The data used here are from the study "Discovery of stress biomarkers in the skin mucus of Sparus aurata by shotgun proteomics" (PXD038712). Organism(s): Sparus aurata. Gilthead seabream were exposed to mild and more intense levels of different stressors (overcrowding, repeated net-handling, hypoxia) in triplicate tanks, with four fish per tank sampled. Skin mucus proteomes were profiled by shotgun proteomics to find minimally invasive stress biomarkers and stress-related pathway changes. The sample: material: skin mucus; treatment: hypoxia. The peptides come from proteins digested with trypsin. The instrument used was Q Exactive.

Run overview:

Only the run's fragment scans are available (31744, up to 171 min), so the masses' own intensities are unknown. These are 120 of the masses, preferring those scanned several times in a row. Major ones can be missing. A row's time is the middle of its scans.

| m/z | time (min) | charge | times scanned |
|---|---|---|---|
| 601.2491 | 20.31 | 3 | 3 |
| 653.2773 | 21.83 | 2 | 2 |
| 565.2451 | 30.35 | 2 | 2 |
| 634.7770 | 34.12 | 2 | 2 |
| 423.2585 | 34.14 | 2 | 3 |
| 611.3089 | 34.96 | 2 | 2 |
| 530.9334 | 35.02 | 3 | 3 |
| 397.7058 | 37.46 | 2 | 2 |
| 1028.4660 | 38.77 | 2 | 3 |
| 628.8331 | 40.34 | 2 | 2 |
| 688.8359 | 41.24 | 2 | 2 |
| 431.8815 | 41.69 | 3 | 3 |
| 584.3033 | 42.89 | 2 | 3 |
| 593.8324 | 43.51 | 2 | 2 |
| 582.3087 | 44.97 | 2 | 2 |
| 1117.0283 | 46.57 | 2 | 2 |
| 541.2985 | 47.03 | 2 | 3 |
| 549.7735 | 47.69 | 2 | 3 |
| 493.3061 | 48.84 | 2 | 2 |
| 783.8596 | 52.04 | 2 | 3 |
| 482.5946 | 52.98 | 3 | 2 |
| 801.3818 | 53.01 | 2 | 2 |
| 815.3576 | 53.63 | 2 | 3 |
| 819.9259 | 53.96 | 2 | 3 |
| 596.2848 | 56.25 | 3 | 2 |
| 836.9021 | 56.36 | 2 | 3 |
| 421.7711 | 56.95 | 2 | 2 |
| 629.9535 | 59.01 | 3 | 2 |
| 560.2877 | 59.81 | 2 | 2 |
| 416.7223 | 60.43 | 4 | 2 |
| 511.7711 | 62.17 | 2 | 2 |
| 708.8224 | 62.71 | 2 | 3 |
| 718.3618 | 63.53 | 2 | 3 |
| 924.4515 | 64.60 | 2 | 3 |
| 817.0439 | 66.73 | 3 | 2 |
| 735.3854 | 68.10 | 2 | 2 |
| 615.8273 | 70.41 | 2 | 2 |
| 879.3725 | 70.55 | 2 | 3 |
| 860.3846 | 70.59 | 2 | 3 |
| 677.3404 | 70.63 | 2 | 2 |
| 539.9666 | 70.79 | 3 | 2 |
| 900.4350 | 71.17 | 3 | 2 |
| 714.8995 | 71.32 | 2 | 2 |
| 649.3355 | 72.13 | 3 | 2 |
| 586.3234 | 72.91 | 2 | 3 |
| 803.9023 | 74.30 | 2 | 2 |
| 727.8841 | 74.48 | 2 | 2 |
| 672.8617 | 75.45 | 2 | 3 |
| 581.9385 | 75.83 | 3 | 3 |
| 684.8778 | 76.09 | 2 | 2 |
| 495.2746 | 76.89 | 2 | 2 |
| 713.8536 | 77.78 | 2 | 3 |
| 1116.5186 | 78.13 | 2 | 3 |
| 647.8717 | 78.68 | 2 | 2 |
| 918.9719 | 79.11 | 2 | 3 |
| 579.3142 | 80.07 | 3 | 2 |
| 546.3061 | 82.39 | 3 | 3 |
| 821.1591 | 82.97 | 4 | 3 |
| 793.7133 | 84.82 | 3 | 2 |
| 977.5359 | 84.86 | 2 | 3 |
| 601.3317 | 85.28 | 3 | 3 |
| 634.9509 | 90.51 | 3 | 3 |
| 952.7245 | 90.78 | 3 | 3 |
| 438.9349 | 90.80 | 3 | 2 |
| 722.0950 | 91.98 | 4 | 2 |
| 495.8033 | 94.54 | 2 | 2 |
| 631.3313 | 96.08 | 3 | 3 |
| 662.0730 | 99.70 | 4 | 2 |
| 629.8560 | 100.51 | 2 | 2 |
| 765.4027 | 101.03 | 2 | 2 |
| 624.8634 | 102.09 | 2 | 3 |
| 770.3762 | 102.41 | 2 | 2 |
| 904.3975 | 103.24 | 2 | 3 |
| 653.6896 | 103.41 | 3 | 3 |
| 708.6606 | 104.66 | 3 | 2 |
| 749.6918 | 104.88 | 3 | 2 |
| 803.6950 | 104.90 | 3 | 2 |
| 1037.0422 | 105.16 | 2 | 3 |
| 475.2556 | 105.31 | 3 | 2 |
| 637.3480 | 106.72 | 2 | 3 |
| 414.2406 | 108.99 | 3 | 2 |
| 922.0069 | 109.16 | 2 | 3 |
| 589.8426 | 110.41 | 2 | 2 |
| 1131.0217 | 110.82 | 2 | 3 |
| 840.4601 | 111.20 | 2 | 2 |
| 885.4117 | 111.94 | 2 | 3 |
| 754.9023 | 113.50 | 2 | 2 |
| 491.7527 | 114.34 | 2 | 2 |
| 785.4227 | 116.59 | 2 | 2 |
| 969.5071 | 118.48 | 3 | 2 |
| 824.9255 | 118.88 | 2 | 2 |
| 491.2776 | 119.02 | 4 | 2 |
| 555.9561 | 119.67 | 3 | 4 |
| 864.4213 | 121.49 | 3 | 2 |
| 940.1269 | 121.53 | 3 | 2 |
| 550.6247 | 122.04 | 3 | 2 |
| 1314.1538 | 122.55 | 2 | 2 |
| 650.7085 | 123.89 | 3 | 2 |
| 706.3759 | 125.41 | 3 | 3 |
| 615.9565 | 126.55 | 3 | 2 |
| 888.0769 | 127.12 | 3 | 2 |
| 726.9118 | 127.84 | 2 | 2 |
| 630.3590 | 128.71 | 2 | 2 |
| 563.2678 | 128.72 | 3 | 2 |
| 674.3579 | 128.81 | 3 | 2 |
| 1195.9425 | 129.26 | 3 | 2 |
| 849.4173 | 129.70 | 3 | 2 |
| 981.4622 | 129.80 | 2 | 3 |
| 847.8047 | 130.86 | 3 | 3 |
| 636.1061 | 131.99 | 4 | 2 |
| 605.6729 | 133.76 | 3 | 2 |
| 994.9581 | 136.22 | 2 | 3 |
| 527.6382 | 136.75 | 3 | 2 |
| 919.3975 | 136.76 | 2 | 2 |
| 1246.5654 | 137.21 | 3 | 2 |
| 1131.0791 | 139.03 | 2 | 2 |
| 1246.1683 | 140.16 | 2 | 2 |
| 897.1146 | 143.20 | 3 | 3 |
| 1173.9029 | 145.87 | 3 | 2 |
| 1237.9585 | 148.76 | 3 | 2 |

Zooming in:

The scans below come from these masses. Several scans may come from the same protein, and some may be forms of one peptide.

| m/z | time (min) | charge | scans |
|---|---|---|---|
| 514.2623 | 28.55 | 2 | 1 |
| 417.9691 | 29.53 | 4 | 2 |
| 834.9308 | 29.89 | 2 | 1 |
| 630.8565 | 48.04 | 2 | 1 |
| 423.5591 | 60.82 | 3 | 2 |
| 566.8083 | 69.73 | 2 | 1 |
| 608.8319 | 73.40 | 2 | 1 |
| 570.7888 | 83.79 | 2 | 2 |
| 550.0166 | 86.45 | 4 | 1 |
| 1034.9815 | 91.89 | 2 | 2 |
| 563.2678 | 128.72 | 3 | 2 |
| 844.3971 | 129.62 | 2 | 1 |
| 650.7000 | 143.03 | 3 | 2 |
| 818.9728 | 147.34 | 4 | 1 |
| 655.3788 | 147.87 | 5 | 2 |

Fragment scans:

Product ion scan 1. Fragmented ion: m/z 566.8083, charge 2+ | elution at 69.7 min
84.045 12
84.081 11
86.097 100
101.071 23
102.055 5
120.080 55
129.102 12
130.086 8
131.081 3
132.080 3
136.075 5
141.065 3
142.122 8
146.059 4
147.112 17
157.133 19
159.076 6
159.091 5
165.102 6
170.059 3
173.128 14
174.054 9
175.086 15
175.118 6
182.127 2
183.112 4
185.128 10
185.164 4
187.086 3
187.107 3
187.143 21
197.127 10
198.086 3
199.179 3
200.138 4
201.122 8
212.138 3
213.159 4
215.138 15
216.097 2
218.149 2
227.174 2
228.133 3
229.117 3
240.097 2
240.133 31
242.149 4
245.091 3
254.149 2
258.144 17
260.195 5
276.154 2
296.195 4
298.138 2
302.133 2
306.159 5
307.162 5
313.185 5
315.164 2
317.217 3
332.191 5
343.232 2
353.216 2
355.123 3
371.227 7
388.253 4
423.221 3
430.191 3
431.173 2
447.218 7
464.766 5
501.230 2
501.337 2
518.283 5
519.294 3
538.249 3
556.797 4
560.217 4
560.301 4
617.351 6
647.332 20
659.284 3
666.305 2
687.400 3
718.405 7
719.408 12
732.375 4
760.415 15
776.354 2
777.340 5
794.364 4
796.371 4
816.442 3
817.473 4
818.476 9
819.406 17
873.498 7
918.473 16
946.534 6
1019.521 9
Candidate peptides:
1) ITVSDVEEIK (high)
Source protein: Inositol-1-monophosphatase (LOC115570187, A0A671WGG2)
Peaks accounted for:
- 147.112: y1 +K
- 260.195: y2 +I
- 518.283: y4 +EE
- 617.351: y5 +V
- 732.375: y6 +D
- 819.406: y7 +S
- 918.473: y8 +V
- 1019.521: y9 +T
- 215.138: b2 +IT
- 129.102: y1-H2O
- 130.086: y1-NH3
- 371.227: y3-H2O
- 197.127: b2-H2O
- 296.195: b3-H2O
- 187.143: a2
- 302.133: int VSD
- 431.173: int SDVE
- 84.045: imm. E-H2O
- 84.081: imm. K-NH3
- 86.097: imm. L/I
- 102.055: imm. E
Probably co-isolated: GTVLLSIDNAK, 2+, precursor 565.83. Ions: b2 159.076, y2 218.149, b3 258.144, y3 332.191, y4 447.218, y5 560.301, y6 647.332, y7 760.415, y8 873.498

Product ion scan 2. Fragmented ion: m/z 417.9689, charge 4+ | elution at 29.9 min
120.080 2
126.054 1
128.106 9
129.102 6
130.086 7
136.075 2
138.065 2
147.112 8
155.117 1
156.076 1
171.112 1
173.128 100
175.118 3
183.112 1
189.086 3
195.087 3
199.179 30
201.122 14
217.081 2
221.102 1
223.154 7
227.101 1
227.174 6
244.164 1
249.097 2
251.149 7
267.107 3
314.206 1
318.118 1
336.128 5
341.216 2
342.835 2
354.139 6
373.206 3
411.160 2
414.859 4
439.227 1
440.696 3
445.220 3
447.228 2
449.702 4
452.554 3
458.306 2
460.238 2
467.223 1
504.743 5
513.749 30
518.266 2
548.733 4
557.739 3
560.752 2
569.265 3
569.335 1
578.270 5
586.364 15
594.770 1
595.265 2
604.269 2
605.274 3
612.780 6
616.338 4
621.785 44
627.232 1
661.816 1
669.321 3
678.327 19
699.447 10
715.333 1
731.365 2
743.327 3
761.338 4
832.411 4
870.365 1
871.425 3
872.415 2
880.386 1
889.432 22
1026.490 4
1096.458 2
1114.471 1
Candidate peptides:
1) SIIISEHGTDRSPEK (high)
Source protein: Inositol-1-monophosphatase (LOC115570187, A0A671WGG2)
Peaks accounted for:
- 147.112: y1 +K
- 373.206: y3 +PE
- 460.238: y4 +S
- 616.338: y5 +R
- 731.365: y6 +D
- 832.411: y7 +T
- 889.432: y8 +G
- 445.220: y8 2+
- 1026.490: y9 +H
- 513.749: y9 2+
- 342.835: y9 3+
- 578.270: y10 2+ +E
- 621.785: y11 2+ +S
- 414.859: y11 3+
- 678.327: y12 2+ +I
- 452.554: y12 3+
- 201.122: b2 +SI
- 314.206: b3 +I
- 129.102: y1-H2O
- 130.086: y1-NH3
- 871.425: y8-H2O
- 504.743: y9-H2O 2+
- 569.265: y10-H2O 2+
- 612.780: y11-H2O 2+
- 669.321: y12-H2O 2+
- 183.112: b2-H2O
- 173.128: a2
- 189.086: int SE-CO
- 195.087: int HG
- 199.179: int II-CO
- 217.081: int SE
- 227.101: int PE
- 227.174: int II
- 249.097: int EH-H2O
- 267.107: int EH
- 336.128: int SEH-H2O
- 354.139: int SEH
- 411.160: int SEHG
- 467.223: int ISEH

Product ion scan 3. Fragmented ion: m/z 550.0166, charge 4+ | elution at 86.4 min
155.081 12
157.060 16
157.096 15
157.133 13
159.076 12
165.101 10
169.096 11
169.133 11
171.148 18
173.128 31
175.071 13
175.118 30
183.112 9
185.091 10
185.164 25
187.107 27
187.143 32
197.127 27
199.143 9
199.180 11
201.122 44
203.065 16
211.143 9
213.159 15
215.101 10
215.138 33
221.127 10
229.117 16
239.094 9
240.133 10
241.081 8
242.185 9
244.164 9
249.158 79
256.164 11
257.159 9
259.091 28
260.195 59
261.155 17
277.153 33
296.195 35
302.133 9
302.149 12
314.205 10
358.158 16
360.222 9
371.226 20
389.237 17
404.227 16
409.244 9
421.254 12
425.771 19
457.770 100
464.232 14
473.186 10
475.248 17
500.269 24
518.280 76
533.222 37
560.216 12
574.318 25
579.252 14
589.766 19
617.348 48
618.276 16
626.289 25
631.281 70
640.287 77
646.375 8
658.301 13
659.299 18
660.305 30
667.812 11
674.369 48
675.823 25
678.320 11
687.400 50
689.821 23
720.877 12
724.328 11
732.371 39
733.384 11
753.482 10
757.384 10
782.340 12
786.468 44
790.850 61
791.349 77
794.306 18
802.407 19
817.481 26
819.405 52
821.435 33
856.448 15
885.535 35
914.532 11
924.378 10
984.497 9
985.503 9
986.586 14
Against scan 1, the neutral mass is about 1064.44 Da heavier. Shared peaks include scan 1's y2, y4, y5, y6 and y7.
Candidate peptides:
1) GKGAFCDDDRITVSDVEEIK (high)
Source protein: Inositol-1-monophosphatase (LOC115570187, A0A671WGG2)
Peaks accounted for:
- 260.195: y2 +IK
- 389.237: y3 +E
- 518.280: y4 +E
- 617.348: y5 +V
- 732.371: y6 +D
- 819.405: y7 +S
- 794.306: b8
- 533.222: b10 2+ +DR
- 589.766: b11 2+ +I
- 640.287: b12 2+ +T
- 689.821: b13 2+ +V
- 790.850: b15 2+ +SD
- 242.185: y2-H2O
- 371.226: y3-H2O
- 500.269: y4-H2O
- 169.096: b2-NH3
- 631.281: b12-H2O 2+
- 724.328: b14-H2O 2+
- 782.340: b15-NH3 2+
- 257.159: int KGA
- 296.195: int ITV-H2O
- 302.133: int VSD
- 314.205: int ITV
- 358.158: int VEE
- 404.227: int KGAF
- 473.186: int DVEE
- 791.349: b15 2+ isotope

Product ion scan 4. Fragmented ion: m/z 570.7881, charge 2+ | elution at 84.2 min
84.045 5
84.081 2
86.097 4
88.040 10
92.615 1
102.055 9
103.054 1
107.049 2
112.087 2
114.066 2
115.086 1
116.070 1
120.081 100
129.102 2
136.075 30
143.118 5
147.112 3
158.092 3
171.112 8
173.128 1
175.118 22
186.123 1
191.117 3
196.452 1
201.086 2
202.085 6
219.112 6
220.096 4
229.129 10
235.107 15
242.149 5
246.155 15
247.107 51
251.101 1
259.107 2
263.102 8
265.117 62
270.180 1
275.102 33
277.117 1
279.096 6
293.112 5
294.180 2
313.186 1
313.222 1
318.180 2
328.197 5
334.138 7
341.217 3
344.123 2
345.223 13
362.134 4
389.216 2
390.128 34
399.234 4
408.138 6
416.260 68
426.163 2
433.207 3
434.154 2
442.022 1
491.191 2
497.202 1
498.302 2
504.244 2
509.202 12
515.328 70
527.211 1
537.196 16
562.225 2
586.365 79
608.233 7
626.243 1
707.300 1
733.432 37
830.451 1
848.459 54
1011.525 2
Candidate peptides:
1) EYDFAVAVAR (high)
Source protein: Inositol-1-monophosphatase (LOC115570187, A0A671WGG2)
Peaks accounted for:
- 175.118: y1 +R
- 246.155: y2 +A
- 345.223: y3 +V
- 416.260: y4 +A
- 515.328: y5 +V
- 586.365: y6 +A
- 733.432: y7 +F
- 848.459: y8 +D
- 1011.525: y9 +Y
- 293.112: b2 +EY
- 408.138: b3 +D
- 626.243: b5 +FA
- 158.092: y1-NH3
- 229.129: y2-NH3
- 328.197: y3-NH3
- 399.234: y4-NH3
- 498.302: y5-NH3
- 830.451: y8-H2O
- 275.102: b2-H2O
- 390.128: b3-H2O
- 537.196: b4-H2O
- 608.233: b5-H2O
- 707.300: b6-H2O
- 102.055: a1
- 265.117: a2
- 143.118: int AV-CO
- 171.112: int AV
- 191.117: int FA-CO
- 219.112: int FA
- 235.107: int DF-CO
- 242.149: int AVA
- 251.101: int YD-CO
- 263.102: int DF
- 270.180: int VAV
- 279.096: int YD
- 318.180: int FAV
- 334.138: int DFA
- 341.217: int AVAV
- 389.216: int FAVA
- 426.163: int YDF
- 433.207: int DFAV
- 497.202: int YDFA
- 84.045: imm. E-H2O
- 88.040: imm. D
- 112.087: imm. R-NH3
- 120.081: imm. F
- 136.075: imm. Y

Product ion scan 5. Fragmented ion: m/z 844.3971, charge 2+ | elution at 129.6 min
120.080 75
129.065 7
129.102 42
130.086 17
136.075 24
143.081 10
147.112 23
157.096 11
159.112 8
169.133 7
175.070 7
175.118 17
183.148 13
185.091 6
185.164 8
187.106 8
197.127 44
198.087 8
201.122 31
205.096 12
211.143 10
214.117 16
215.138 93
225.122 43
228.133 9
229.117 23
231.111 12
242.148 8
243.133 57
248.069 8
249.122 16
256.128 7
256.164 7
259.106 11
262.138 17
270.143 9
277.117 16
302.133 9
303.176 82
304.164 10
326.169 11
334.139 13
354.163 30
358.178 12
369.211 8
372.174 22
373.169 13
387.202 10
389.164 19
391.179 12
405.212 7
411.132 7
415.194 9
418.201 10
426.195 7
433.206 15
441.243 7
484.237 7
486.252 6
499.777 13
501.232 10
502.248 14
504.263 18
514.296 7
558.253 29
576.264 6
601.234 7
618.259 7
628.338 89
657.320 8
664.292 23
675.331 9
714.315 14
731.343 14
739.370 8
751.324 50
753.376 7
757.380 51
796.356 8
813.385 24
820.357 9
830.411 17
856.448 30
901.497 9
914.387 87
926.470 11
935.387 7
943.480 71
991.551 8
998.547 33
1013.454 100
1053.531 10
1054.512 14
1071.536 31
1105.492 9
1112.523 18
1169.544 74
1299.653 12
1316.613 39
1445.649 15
Candidate peptides:
1) ELEFGVVYSC(+57.02)LEDK (high)
Source protein: Inositol-1-monophosphatase (LOC115570187, A0A671WGG2)
Peaks accounted for:
- 147.112: y1 +K
- 262.138: y2 +D
- 391.179: y3 +E
- 504.263: y4 +L
- 664.292: y5 +C(+57.02)
- 751.324: y6 +S
- 914.387: y7 +Y
- 1013.454: y8 +V
- 1112.523: y9 +V
- 1169.544: y10 +G
- 1316.613: y11 +F
- 1445.649: y12 +E
- 243.133: b2 +EL
- 372.174: b3 +E
- 576.264: b5 +FG
- 675.331: b6 +V
- 129.102: y1-H2O
- 130.086: y1-NH3
- 373.169: y3-H2O
- 486.252: y4-H2O
- 225.122: b2-H2O
- 354.163: b3-H2O
- 501.232: b4-H2O
- 558.253: b5-H2O
- 657.320: b6-H2O
- 215.138: a2
- 157.096: int GV
- 205.096: int FG
- 248.069: int SC(+57.02)
- 249.122: int EF-CO
- 256.164: int GVV
- 259.106: int EF-H2O
- 277.117: int EF
- 304.164: int FGV
- 334.139: int EFG
- 411.132: int YSC(+57.02)
- 433.206: int EFGV
- 120.080: imm. F
- 136.075: imm. Y

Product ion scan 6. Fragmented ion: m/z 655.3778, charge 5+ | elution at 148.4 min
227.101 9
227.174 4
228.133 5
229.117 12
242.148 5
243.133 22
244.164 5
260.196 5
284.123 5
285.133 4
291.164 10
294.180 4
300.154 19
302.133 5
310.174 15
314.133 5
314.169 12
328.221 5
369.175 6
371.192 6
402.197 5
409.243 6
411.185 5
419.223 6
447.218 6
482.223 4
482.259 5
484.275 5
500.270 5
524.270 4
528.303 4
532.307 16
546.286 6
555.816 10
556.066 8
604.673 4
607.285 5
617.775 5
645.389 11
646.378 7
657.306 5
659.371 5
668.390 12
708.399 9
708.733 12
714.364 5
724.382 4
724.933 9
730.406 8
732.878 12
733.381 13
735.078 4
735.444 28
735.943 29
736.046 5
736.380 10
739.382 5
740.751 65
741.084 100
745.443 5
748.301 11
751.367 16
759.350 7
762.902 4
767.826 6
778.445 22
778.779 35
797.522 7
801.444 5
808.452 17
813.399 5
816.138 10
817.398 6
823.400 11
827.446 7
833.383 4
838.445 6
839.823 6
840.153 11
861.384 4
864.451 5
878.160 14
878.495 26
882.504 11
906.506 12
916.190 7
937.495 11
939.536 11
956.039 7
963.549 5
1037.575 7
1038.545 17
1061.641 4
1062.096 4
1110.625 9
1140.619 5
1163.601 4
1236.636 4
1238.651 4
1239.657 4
Candidate peptides:
1) TLLEALDAILPPSRPTDKPLRLPLQDVYK (fairly high)
Source protein: Elongation factor 1-alpha (LOC115578801, A0A671YTW0)
Peaks accounted for:
- 310.174: y2 +YK
- 409.243: y3 +V
- 524.270: y4 +D
- 735.444: y12 2+
- 1062.096: y18 2+
- 708.399: y18 3+
- 1110.625: y19 2+ +P
- 740.751: y19 3+
- 778.445: y20 3+ +L
- 816.138: y21 3+ +I
- 839.823: y22 3+ +A
- 878.160: y23 3+ +D
- 939.536: y25 3+ +AL
- 328.221: b3 +TLL
- 528.303: b5 +EA
- 827.446: b8 +LDA
- 300.154: int ALD
- 314.133: int PTD
- 314.169: int LEA
- 371.192: int ALDA
- 708.733: y18 3+ isotope
- 735.943: y12 2+ isotope
- 741.084: y19 3+ isotope
- 778.779: y20 3+ isotope
- 840.153: y22 3+ isotope
- 878.495: y23 3+ isotope

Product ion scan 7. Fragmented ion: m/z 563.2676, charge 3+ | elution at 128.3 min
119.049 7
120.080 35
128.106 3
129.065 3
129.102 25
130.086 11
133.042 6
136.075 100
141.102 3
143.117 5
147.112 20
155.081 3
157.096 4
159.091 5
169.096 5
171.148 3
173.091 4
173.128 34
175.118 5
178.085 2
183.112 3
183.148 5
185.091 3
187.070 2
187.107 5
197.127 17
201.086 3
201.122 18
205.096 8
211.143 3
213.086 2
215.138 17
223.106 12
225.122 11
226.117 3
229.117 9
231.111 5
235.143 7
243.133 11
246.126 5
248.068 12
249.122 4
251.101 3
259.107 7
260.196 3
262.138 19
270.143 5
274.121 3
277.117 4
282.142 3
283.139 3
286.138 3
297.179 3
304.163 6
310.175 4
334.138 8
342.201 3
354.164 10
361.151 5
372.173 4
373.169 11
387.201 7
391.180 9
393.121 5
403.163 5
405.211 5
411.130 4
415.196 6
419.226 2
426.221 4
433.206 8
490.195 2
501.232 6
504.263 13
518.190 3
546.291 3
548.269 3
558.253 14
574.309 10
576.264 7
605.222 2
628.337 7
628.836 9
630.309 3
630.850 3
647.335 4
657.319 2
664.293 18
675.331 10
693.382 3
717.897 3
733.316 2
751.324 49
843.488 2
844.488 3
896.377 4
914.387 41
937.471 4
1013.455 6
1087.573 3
The same neutral mass as scan 5, at another charge. Recurring here: that scan's y1, y2, y3, y4, y5, y6, y7 and y8.
Candidate peptides:
1) ELEFGVVYSC(+57.02)LEDK (high)
Source protein: Inositol-1-monophosphatase (LOC115570187, A0A671WGG2)
Peaks accounted for:
- 147.112: y1 +K
- 262.138: y2 +D
- 391.180: y3 +E
- 504.263: y4 +L
- 664.293: y5 +C(+57.02)
- 751.324: y6 +S
- 914.387: y7 +Y
- 1013.455: y8 +V
- 243.133: b2 +EL
- 372.173: b3 +E
- 576.264: b5 +FG
- 675.331: b6 +V
- 129.102: y1-H2O
- 130.086: y1-NH3
- 373.169: y3-H2O
- 733.316: y6-H2O
- 896.377: y7-H2O
- 225.122: b2-H2O
- 354.164: b3-H2O
- 501.232: b4-H2O
- 558.253: b5-H2O
- 657.319: b6-H2O
- 215.138: a2
- 548.269: a5
- 647.335: a6
- 157.096: int GV
- 205.096: int FG
- 223.106: int YS-CO
- 246.126: int C(+57.02)L-CO
- 248.068: int SC(+57.02)
- 249.122: int EF-CO
- 251.101: int YS
- 259.107: int EF-H2O
- 274.121: int C(+57.02)L
- 277.117: int EF
- 304.163: int FGV
- 334.138: int EFG
- 361.151: int SC(+57.02)L
- 393.121: int YSC(+57.02)-H2O
- 403.163: int C(+57.02)LE
- 411.130: int YSC(+57.02)
- 419.226: int GVVY
- 433.206: int EFGV
- 490.195: int SC(+57.02)LE
- 518.190: int C(+57.02)LED
- 120.080: imm. F
- 133.042: imm. C(cam)
- 136.075: imm. Y

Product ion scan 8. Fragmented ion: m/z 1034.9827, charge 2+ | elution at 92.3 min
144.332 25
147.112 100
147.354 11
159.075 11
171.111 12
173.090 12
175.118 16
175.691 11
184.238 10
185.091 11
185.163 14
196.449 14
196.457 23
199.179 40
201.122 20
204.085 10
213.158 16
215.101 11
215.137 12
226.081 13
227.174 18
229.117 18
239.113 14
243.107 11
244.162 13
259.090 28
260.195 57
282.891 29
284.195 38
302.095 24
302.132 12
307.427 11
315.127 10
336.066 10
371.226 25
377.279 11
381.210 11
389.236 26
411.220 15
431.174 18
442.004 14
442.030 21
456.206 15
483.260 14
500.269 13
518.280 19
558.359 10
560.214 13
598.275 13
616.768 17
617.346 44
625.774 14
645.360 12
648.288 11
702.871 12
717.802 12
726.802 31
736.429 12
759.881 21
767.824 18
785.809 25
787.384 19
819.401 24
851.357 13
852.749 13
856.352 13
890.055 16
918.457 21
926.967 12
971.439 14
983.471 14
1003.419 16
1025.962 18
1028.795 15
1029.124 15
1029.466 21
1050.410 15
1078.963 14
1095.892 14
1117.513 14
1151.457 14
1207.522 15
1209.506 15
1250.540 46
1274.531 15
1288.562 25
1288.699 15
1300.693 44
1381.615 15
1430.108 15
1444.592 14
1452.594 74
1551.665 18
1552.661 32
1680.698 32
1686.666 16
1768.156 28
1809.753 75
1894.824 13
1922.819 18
Compared with scan 3, this peptide measures about 128.09 Da lighter. Recurring here: that scan's y2, y3, y4, y5 and y7. Moved by the same mass, divided by the ion's charge: that scan's b13 2+ to 625.774 (b11 2+ here), b15 2+ to 726.802 (b13 2+ here).
Candidate peptides:
1) GAFC(+57.02)DDDRITVSDVEEIK (high)
Source protein: Inositol-1-monophosphatase (LOC115570187, A0A671WGG2)
Peaks accounted for:
- 147.112: y1 +K
- 260.195: y2 +I
- 389.236: y3 +E
- 518.280: y4 +E
- 617.346: y5 +V
- 819.401: y7 +SD
- 1288.699: y11
- 759.881: y13 2+ +DD
- 1250.540: b11
- 625.774: b11 2+
- 1452.594: b13 +SD
- 726.802: b13 2+
- 1551.665: b14 +V
- 1680.698: b15 +E
- 1809.753: b16 +E
- 1922.819: b17 +I
- 371.226: y3-H2O
- 500.269: y4-H2O
- 616.768: b11-H2O 2+
- 717.802: b13-H2O 2+
- 767.824: b14-NH3 2+
- 1894.824: a17
- 1025.962: precursor-H2O 2+
- 302.132: int VSD
- 431.174: int SDVE
- 1552.661: b14 isotope

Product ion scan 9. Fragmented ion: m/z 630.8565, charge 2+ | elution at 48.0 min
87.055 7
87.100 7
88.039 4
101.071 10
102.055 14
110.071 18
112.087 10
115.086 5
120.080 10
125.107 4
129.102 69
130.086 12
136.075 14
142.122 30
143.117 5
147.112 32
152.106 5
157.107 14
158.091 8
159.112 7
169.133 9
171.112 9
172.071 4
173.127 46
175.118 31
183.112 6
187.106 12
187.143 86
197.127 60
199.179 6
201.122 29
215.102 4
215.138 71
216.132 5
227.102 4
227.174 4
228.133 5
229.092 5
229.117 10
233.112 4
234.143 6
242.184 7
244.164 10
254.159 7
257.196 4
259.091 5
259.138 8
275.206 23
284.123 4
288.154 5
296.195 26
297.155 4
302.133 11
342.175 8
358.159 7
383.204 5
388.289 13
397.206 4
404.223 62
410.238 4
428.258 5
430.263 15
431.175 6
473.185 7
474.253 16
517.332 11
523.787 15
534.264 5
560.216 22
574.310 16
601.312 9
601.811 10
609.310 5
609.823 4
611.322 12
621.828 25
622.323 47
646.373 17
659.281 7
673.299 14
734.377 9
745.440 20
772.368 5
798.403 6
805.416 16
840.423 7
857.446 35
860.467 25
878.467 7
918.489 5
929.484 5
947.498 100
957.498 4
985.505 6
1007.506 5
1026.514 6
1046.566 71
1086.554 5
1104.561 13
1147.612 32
Compared with scan 1, the neutral mass is about 128.10 Da heavier. Recurring here: scan 1's b2 and y1. Shifted by that mass: scan 1's y2 to 388.289 (y3 here), y4 to 646.373 (y5 here), y5 to 745.440 (y6 here), y6 to 860.467 (y7 here), y7 to 947.498 (y8 here).
Candidate peptides:
1) ITVSDVEEIKK (high)
Source protein: Inositol-1-monophosphatase (LOC115570187, A0A671WGG2)
Peaks accounted for:
- 147.112: y1 +K
- 275.206: y2 +K
- 388.289: y3 +I
- 517.332: y4 +E
- 646.373: y5 +E
- 745.440: y6 +V
- 860.467: y7 +D
- 947.498: y8 +S
- 474.253: y8 2+
- 1046.566: y9 +V
- 523.787: y9 2+
- 1147.612: y10 +T
- 574.310: y10 2+
- 215.138: b2 +IT
- 129.102: y1-H2O
- 130.086: y1-NH3
- 257.196: y2-H2O
- 929.484: y8-H2O
- 197.127: b2-H2O
- 296.195: b3-H2O
- 187.143: a2
- 159.112: int VS-CO
- 173.127: int TV-CO
- 183.112: int TV-H2O
- 187.106: int VS
- 201.122: int TV
- 215.102: int DV
- 229.117: int VE
- 242.184: int IK
- 259.091: int EE
- 284.123: int VSD-H2O
- 288.154: int TVS
- 302.133: int VSD
- 358.159: int VEE
- 431.175: int SDVE
- 473.185: int DVEE
- 88.039: imm. D
- 102.055: imm. E

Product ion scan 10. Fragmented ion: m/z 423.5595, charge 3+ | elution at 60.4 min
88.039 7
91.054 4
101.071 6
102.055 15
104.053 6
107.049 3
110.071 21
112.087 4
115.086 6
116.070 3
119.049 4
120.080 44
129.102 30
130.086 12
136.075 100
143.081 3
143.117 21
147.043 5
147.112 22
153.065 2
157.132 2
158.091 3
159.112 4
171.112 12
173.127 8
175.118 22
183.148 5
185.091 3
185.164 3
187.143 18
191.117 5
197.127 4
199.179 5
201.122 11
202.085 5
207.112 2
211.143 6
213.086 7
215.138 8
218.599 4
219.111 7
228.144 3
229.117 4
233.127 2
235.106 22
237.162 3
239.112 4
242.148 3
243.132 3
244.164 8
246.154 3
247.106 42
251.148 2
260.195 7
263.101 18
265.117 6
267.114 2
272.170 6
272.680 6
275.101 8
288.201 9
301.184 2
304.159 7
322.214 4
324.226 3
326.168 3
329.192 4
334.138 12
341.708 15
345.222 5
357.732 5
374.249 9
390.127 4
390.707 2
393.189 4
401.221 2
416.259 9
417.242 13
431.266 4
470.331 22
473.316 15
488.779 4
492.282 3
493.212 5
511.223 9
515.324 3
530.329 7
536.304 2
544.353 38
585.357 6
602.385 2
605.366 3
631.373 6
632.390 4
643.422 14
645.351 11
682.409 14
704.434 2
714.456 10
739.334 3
Relative to scan 4, this peptide measures about 128.10 Da heavier. Shifted by that mass: that scan's y2 to 374.249 (y3 here), y3 to 473.316 (y4 here), y4 to 544.353 (y5 here), y5 to 643.422 (y6 here), y6 to 714.456 (y7 here).
Candidate peptides:
1) EYDFAVAVARK (high)
Source protein: Inositol-1-monophosphatase (LOC115570187, A0A671WGG2)
Peaks accounted for:
- 147.112: y1 +K
- 374.249: y3 +AR
- 473.316: y4 +V
- 237.162: y4 2+
- 544.353: y5 +A
- 272.680: y5 2+
- 643.422: y6 +V
- 322.214: y6 2+
- 714.456: y7 +A
- 357.732: y7 2+
- 431.266: y8 2+ +F
- 488.779: y9 2+ +D
- 129.102: y1-H2O
- 130.086: y1-NH3
- 275.101: b2-H2O
- 390.127: b3-H2O
- 102.055: a1
- 265.117: a2
- 242.148: int AVA
- 334.138: int DFA
- 88.039: imm. D
- 112.087: imm. R-NH3
- 120.080: imm. F
- 136.075: imm. Y

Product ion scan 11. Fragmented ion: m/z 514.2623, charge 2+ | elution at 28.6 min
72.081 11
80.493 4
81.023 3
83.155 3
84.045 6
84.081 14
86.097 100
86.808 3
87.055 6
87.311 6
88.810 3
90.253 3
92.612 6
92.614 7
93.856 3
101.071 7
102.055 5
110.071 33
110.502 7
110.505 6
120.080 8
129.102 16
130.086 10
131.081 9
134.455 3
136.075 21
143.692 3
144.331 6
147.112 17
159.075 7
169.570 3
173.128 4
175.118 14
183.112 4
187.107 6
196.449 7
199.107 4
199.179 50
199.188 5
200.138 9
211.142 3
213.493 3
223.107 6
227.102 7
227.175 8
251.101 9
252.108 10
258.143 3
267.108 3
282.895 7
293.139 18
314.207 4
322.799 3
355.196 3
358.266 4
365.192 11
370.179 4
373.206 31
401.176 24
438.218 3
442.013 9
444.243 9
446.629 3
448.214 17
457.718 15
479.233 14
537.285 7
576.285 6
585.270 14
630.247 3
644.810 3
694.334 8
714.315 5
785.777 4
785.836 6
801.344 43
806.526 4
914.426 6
Candidate peptides:
1) IISEHGTDR (high)
Source protein: Inositol-1-monophosphatase (LOC115570187, A0A671WGG2)
Peaks accounted for:
- 175.118: y1 +R
- 448.214: y4 +GTD
- 585.270: y5 +H
- 293.139: y5 2+
- 714.315: y6 +E
- 801.344: y7 +S
- 401.176: y7 2+
- 914.426: y8 +I
- 457.718: y8 2+
- 227.175: b2 +II
- 314.207: b3 +S
- 199.179: a2
- 131.081: int GT-CO
- 159.075: int GT
- 267.108: int EH
- 84.045: imm. E-H2O
- 86.097: imm. L/I
- 102.055: imm. E
- 110.071: imm. H

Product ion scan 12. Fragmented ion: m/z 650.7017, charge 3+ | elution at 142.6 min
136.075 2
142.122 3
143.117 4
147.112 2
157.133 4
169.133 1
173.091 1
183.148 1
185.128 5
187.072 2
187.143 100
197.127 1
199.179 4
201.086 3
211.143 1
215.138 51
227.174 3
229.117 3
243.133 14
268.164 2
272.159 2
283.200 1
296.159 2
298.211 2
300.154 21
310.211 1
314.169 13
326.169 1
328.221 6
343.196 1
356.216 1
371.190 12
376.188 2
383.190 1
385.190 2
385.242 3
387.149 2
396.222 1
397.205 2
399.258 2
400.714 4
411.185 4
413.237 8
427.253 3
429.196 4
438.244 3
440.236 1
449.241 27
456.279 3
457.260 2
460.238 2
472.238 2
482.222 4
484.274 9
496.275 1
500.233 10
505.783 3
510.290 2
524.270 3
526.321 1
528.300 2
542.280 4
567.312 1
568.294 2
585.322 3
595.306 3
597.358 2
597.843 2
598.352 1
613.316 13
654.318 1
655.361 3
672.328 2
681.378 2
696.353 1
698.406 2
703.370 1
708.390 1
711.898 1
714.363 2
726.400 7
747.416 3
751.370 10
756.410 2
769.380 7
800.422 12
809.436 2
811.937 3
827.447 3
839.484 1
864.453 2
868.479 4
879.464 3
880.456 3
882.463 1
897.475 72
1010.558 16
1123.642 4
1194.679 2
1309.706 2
Against scan 6, this peptide measures about 1322.77 Da lighter. The peaks in common include scan 6's b3, b5 and b8. Moved by the same mass, divided by the ion's charge: scan 6's y18 2+ to 400.714 (y7 2+ here), y19 2+ to 449.241 (y8 2+ here).
Candidate peptides:
1) TLLEALDAILPPSRPTDK (high)
Source protein: Elongation factor 1-alpha (LOC115578801, A0A671YTW0)
Peaks accounted for:
- 147.112: y1 +K
- 460.238: y4 +PTD
- 703.370: y6 +SR
- 800.422: y7 +P
- 400.714: y7 2+
- 897.475: y8 +P
- 449.241: y8 2+
- 1010.558: y9 +L
- 505.783: y9 2+
- 1123.642: y10 +I
- 1194.679: y11 +A
- 597.843: y11 2+
- 1309.706: y12 +D
- 655.361: y12 2+
- 711.898: y13 2+ +L
- 747.416: y14 2+ +A
- 811.937: y15 2+ +E
- 868.479: y16 2+ +L
- 215.138: b2 +TL
- 328.221: b3 +L
- 457.260: b4 +E
- 528.300: b5 +A
- 756.410: b7 +LD
- 827.447: b8 +A
- 173.091: y3-H2O 2+
- 879.464: y8-H2O
- 880.456: y8-NH3
- 440.236: y8-H2O 2+
- 197.127: b2-H2O
- 310.211: b3-H2O
- 510.290: b5-H2O
- 809.436: b8-H2O
- 187.143: a2
- 157.133: int AL-CO
- 183.148: int LP-CO
- 185.128: int AL
- 187.072: int DA
- 199.179: int LL-CO
- 201.086: int EA
- 211.143: int LP
- 227.174: int LL
- 229.117: int LD
- 243.133: int LE
- 296.159: int LEA-H2O
- 298.211: int AIL
- 300.154: int ALD
- 314.169: int LEA
- 356.216: int LLE
- 371.190: int ALDA
- 413.237: int LDAI
- 427.253: int LLEA
- 429.196: int EALD
- 438.244: int PPSR
- 654.318: int PSRPTD

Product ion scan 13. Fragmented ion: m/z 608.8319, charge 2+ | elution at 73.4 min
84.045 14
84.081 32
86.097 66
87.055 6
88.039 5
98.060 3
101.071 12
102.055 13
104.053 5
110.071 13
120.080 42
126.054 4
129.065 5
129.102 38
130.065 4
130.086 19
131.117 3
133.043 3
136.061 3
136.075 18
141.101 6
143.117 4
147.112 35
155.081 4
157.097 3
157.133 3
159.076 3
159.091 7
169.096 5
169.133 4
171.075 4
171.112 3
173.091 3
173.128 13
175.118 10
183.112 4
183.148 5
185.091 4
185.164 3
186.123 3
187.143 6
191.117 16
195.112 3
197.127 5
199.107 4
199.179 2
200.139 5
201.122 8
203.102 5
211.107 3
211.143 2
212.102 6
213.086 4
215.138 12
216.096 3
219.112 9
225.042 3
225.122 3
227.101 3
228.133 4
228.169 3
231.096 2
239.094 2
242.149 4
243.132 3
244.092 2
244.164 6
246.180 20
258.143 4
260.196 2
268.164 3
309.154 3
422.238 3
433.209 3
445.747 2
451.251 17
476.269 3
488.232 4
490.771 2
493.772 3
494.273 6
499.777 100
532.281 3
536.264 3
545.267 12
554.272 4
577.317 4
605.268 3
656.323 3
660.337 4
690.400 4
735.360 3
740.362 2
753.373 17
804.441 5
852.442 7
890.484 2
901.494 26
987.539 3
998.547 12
Candidate peptides:
1) FAPPNLTTEVK (high)
Source protein: Elongation factor 1-alpha (LOC115578801, A0A671YTW0)
Peaks accounted for:
- 147.112: y1 +K
- 246.180: y2 +V
- 476.269: y4 +TE
- 577.317: y5 +T
- 690.400: y6 +L
- 804.441: y7 +N
- 901.494: y8 +P
- 451.251: y8 2+
- 998.547: y9 +P
- 499.777: y9 2+
- 219.112: b2 +FA
- 129.102: y1-H2O
- 130.086: y1-NH3
- 228.169: y2-H2O
- 490.771: y9-H2O 2+
- 191.117: a2
- 141.101: int AP-CO
- 169.096: int AP
- 185.091: int TT-H2O
- 187.143: int LT-CO
- 195.112: int PP
- 197.127: int LT-H2O
- 200.139: int NL-CO
- 203.102: int TT
- 212.102: int PN
- 213.086: int TE-H2O
- 215.138: int LT
- 228.133: int NL
- 231.096: int TE
- 309.154: int PPN
- 422.238: int PPNL
- 656.323: int PNLTTE
- 84.045: imm. E-H2O
- 84.081: imm. K-NH3
- 86.097: imm. L/I
- 87.055: imm. N
- 102.055: imm. E
- 120.080: imm. F

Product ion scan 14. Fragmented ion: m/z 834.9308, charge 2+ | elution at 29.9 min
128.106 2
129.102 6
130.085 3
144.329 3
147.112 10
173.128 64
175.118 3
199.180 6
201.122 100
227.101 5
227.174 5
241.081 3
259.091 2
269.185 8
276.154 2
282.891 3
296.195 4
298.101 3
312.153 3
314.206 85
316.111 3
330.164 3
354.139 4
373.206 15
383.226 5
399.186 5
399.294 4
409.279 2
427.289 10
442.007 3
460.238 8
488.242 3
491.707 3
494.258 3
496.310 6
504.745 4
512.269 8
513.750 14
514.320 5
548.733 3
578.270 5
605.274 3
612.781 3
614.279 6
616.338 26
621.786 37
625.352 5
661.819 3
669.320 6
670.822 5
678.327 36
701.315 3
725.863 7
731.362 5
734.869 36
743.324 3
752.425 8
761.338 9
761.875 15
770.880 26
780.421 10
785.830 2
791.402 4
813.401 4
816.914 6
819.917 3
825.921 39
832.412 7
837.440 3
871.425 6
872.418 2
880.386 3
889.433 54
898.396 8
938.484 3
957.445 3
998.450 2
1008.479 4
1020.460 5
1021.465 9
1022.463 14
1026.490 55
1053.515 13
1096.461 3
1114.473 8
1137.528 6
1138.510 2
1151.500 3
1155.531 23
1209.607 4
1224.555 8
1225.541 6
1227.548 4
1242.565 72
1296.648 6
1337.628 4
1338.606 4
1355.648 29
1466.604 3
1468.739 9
The same neutral mass as scan 2, in a different charge state and at about the same time. Shared peaks include that scan's y6, y7, y8, y9, y9 2+, y10 2+, y11 2+ and y12 2+.
Candidate peptides:
1) SIIISEHGTDRSPEK (high)
Source protein: Inositol-1-monophosphatase (LOC115570187, A0A671WGG2)
Peaks accounted for:
- 147.112: y1 +K
- 276.154: y2 +E
- 373.206: y3 +P
- 460.238: y4 +S
- 616.338: y5 +R
- 731.362: y6 +D
- 832.412: y7 +T
- 889.433: y8 +G
- 1026.490: y9 +H
- 513.750: y9 2+
- 1155.531: y10 +E
- 578.270: y10 2+
- 1242.565: y11 +S
- 621.786: y11 2+
- 1355.648: y12 +I
- 678.327: y12 2+
- 1468.739: y13 +I
- 734.869: y13 2+
- 201.122: b2 +SI
- 314.206: b3 +I
- 427.289: b4 +I
- 514.320: b5 +S
- 780.421: b7 +EH
- 837.440: b8 +G
- 938.484: b9 +T
- 1053.515: b10 +D
- 1209.607: b11 +R
- 1296.648: b12 +S
- 761.875: b14 2+ +PE
- 129.102: y1-H2O
- 130.085: y1-NH3
- 871.425: y8-H2O
- 1008.479: y9-H2O
- 504.745: y9-H2O 2+
- 1137.528: y10-H2O
- 1138.510: y10-NH3
- 1224.555: y11-H2O
- 1225.541: y11-NH3
- 612.781: y11-H2O 2+
- 1337.628: y12-H2O
- 669.320: y12-H2O 2+
- 725.863: y13-H2O 2+
- 296.195: b3-H2O
- 409.279: b4-H2O
- 496.310: b5-H2O
- 625.352: b6-H2O
- 173.128: a2
- 399.294: a4
- 752.425: a7
- 825.921: precursor-H2O 2+
- 199.180: int II-CO
- 227.101: int PE
- 227.174: int II
- 312.153: int ISE-H2O
- 330.164: int ISE
- 354.139: int SEH

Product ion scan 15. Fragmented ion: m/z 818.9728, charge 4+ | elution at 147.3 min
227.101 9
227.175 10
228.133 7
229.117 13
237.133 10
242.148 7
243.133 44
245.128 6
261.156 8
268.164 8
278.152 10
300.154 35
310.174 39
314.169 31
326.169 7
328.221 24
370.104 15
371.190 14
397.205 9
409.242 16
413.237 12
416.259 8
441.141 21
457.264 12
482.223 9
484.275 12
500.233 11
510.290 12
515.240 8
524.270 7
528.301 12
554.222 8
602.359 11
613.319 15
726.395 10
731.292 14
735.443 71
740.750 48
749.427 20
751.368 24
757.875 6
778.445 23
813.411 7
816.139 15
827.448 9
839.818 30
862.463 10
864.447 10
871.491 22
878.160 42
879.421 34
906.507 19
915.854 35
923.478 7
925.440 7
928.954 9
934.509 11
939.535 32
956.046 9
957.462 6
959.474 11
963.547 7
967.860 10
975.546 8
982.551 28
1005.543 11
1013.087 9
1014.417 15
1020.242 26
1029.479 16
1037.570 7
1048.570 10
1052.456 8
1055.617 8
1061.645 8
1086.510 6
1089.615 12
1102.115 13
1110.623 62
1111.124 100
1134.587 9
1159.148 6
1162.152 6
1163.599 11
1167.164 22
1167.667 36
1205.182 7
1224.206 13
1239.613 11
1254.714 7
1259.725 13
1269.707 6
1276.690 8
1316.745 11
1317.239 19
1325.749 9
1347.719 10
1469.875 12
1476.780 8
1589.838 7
The same neutral mass as scan 6, at another charge. The peaks in common include that scan's y12 2+, y19 2+, y19 3+, y20 3+, y21 3+, y22 3+, y23 3+ and y25 3+.
Candidate peptides:
1) TLLEALDAILPPSRPTDKPLRLPLQDVYK (high)
Source protein: Elongation factor 1-alpha (LOC115578801, A0A671YTW0)
Peaks accounted for:
- 310.174: y2 +YK
- 409.242: y3 +V
- 524.270: y4 +D
- 862.463: y7 +PLQ
- 975.546: y8 +L
- 1469.875: y12
- 735.443: y12 2+
- 1110.623: y19 2+
- 740.750: y19 3+
- 1167.164: y20 2+ +L
- 778.445: y20 3+
- 816.139: y21 3+ +I
- 839.818: y22 3+ +A
- 1316.745: y23 2+ +D
- 878.160: y23 3+
- 915.854: y24 3+ +L
- 939.535: y25 3+ +A
- 982.551: y26 3+ +E
- 1020.242: y27 3+ +L
- 328.221: b3 +TLL
- 457.264: b4 +E
- 528.301: b5 +A
- 827.448: b8 +LDA
- 1254.714: b23 2+
- 1102.115: y19-NH3 2+
- 510.290: b5-H2O
- 300.154: int ALD
- 314.169: int LEA
- 371.190: int ALDA
- 413.237: int LDAI
- 1111.124: y19 2+ isotope
- 1167.667: y20 2+ isotope
- 1317.239: y23 2+ isotope

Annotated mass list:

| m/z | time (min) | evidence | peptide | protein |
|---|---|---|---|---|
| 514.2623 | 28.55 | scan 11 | IISEHGTDR | Inositol-1-monophosphatase (A0A671WGG2) |
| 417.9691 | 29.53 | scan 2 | SIIISEHGTDRSPEK | Inositol-1-monophosphatase (A0A671WGG2) |
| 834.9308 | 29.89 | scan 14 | SIIISEHGTDRSPEK | Inositol-1-monophosphatase (A0A671WGG2) |
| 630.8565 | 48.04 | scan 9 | ITVSDVEEIKK | Inositol-1-monophosphatase (A0A671WGG2) |
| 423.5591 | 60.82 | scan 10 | EYDFAVAVARK | Inositol-1-monophosphatase (A0A671WGG2) |
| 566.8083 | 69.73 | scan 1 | ITVSDVEEIK | Inositol-1-monophosphatase (A0A671WGG2) |
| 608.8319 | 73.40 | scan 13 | FAPPNLTTEVK | Elongation factor 1-alpha (A0A671YTW0) |
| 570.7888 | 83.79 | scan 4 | EYDFAVAVAR | Inositol-1-monophosphatase (A0A671WGG2) |
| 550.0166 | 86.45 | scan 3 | GKGAFCDDDRITVSDVEEIK | Inositol-1-monophosphatase (A0A671WGG2) |
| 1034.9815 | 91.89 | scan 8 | GAFC(+57.02)DDDRITVSDVEEIK | Inositol-1-monophosphatase (A0A671WGG2) |
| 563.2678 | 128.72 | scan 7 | ELEFGVVYSC(+57.02)LEDK | Inositol-1-monophosphatase (A0A671WGG2) |
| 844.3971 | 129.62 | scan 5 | ELEFGVVYSC(+57.02)LEDK | Inositol-1-monophosphatase (A0A671WGG2) |
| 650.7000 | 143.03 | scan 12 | TLLEALDAILPPSRPTDK | Elongation factor 1-alpha (A0A671YTW0) |
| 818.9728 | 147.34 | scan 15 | TLLEALDAILPPSRPTDKPLRLPLQDVYK | Elongation factor 1-alpha (A0A671YTW0) |
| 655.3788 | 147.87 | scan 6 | TLLEALDAILPPSRPTDKPLRLPLQDVYK | Elongation factor 1-alpha (A0A671YTW0) |

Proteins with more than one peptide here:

- Scans 1, 2, 3, 4, 5, 7, 8, 9, 10, 11 and 14: 9 peptides of Inositol-1-monophosphatase (LOC115570187, A0A671WGG2). These scans cover residues 9-19, 119-132 and 139-174 of its 284 residues.
- Scans 6, 12, 13 and 15: 3 peptides of Elongation factor 1-alpha (LOC115578801, A0A671YTW0). These scans cover residues 227-255 and 280-290 of its 462 residues.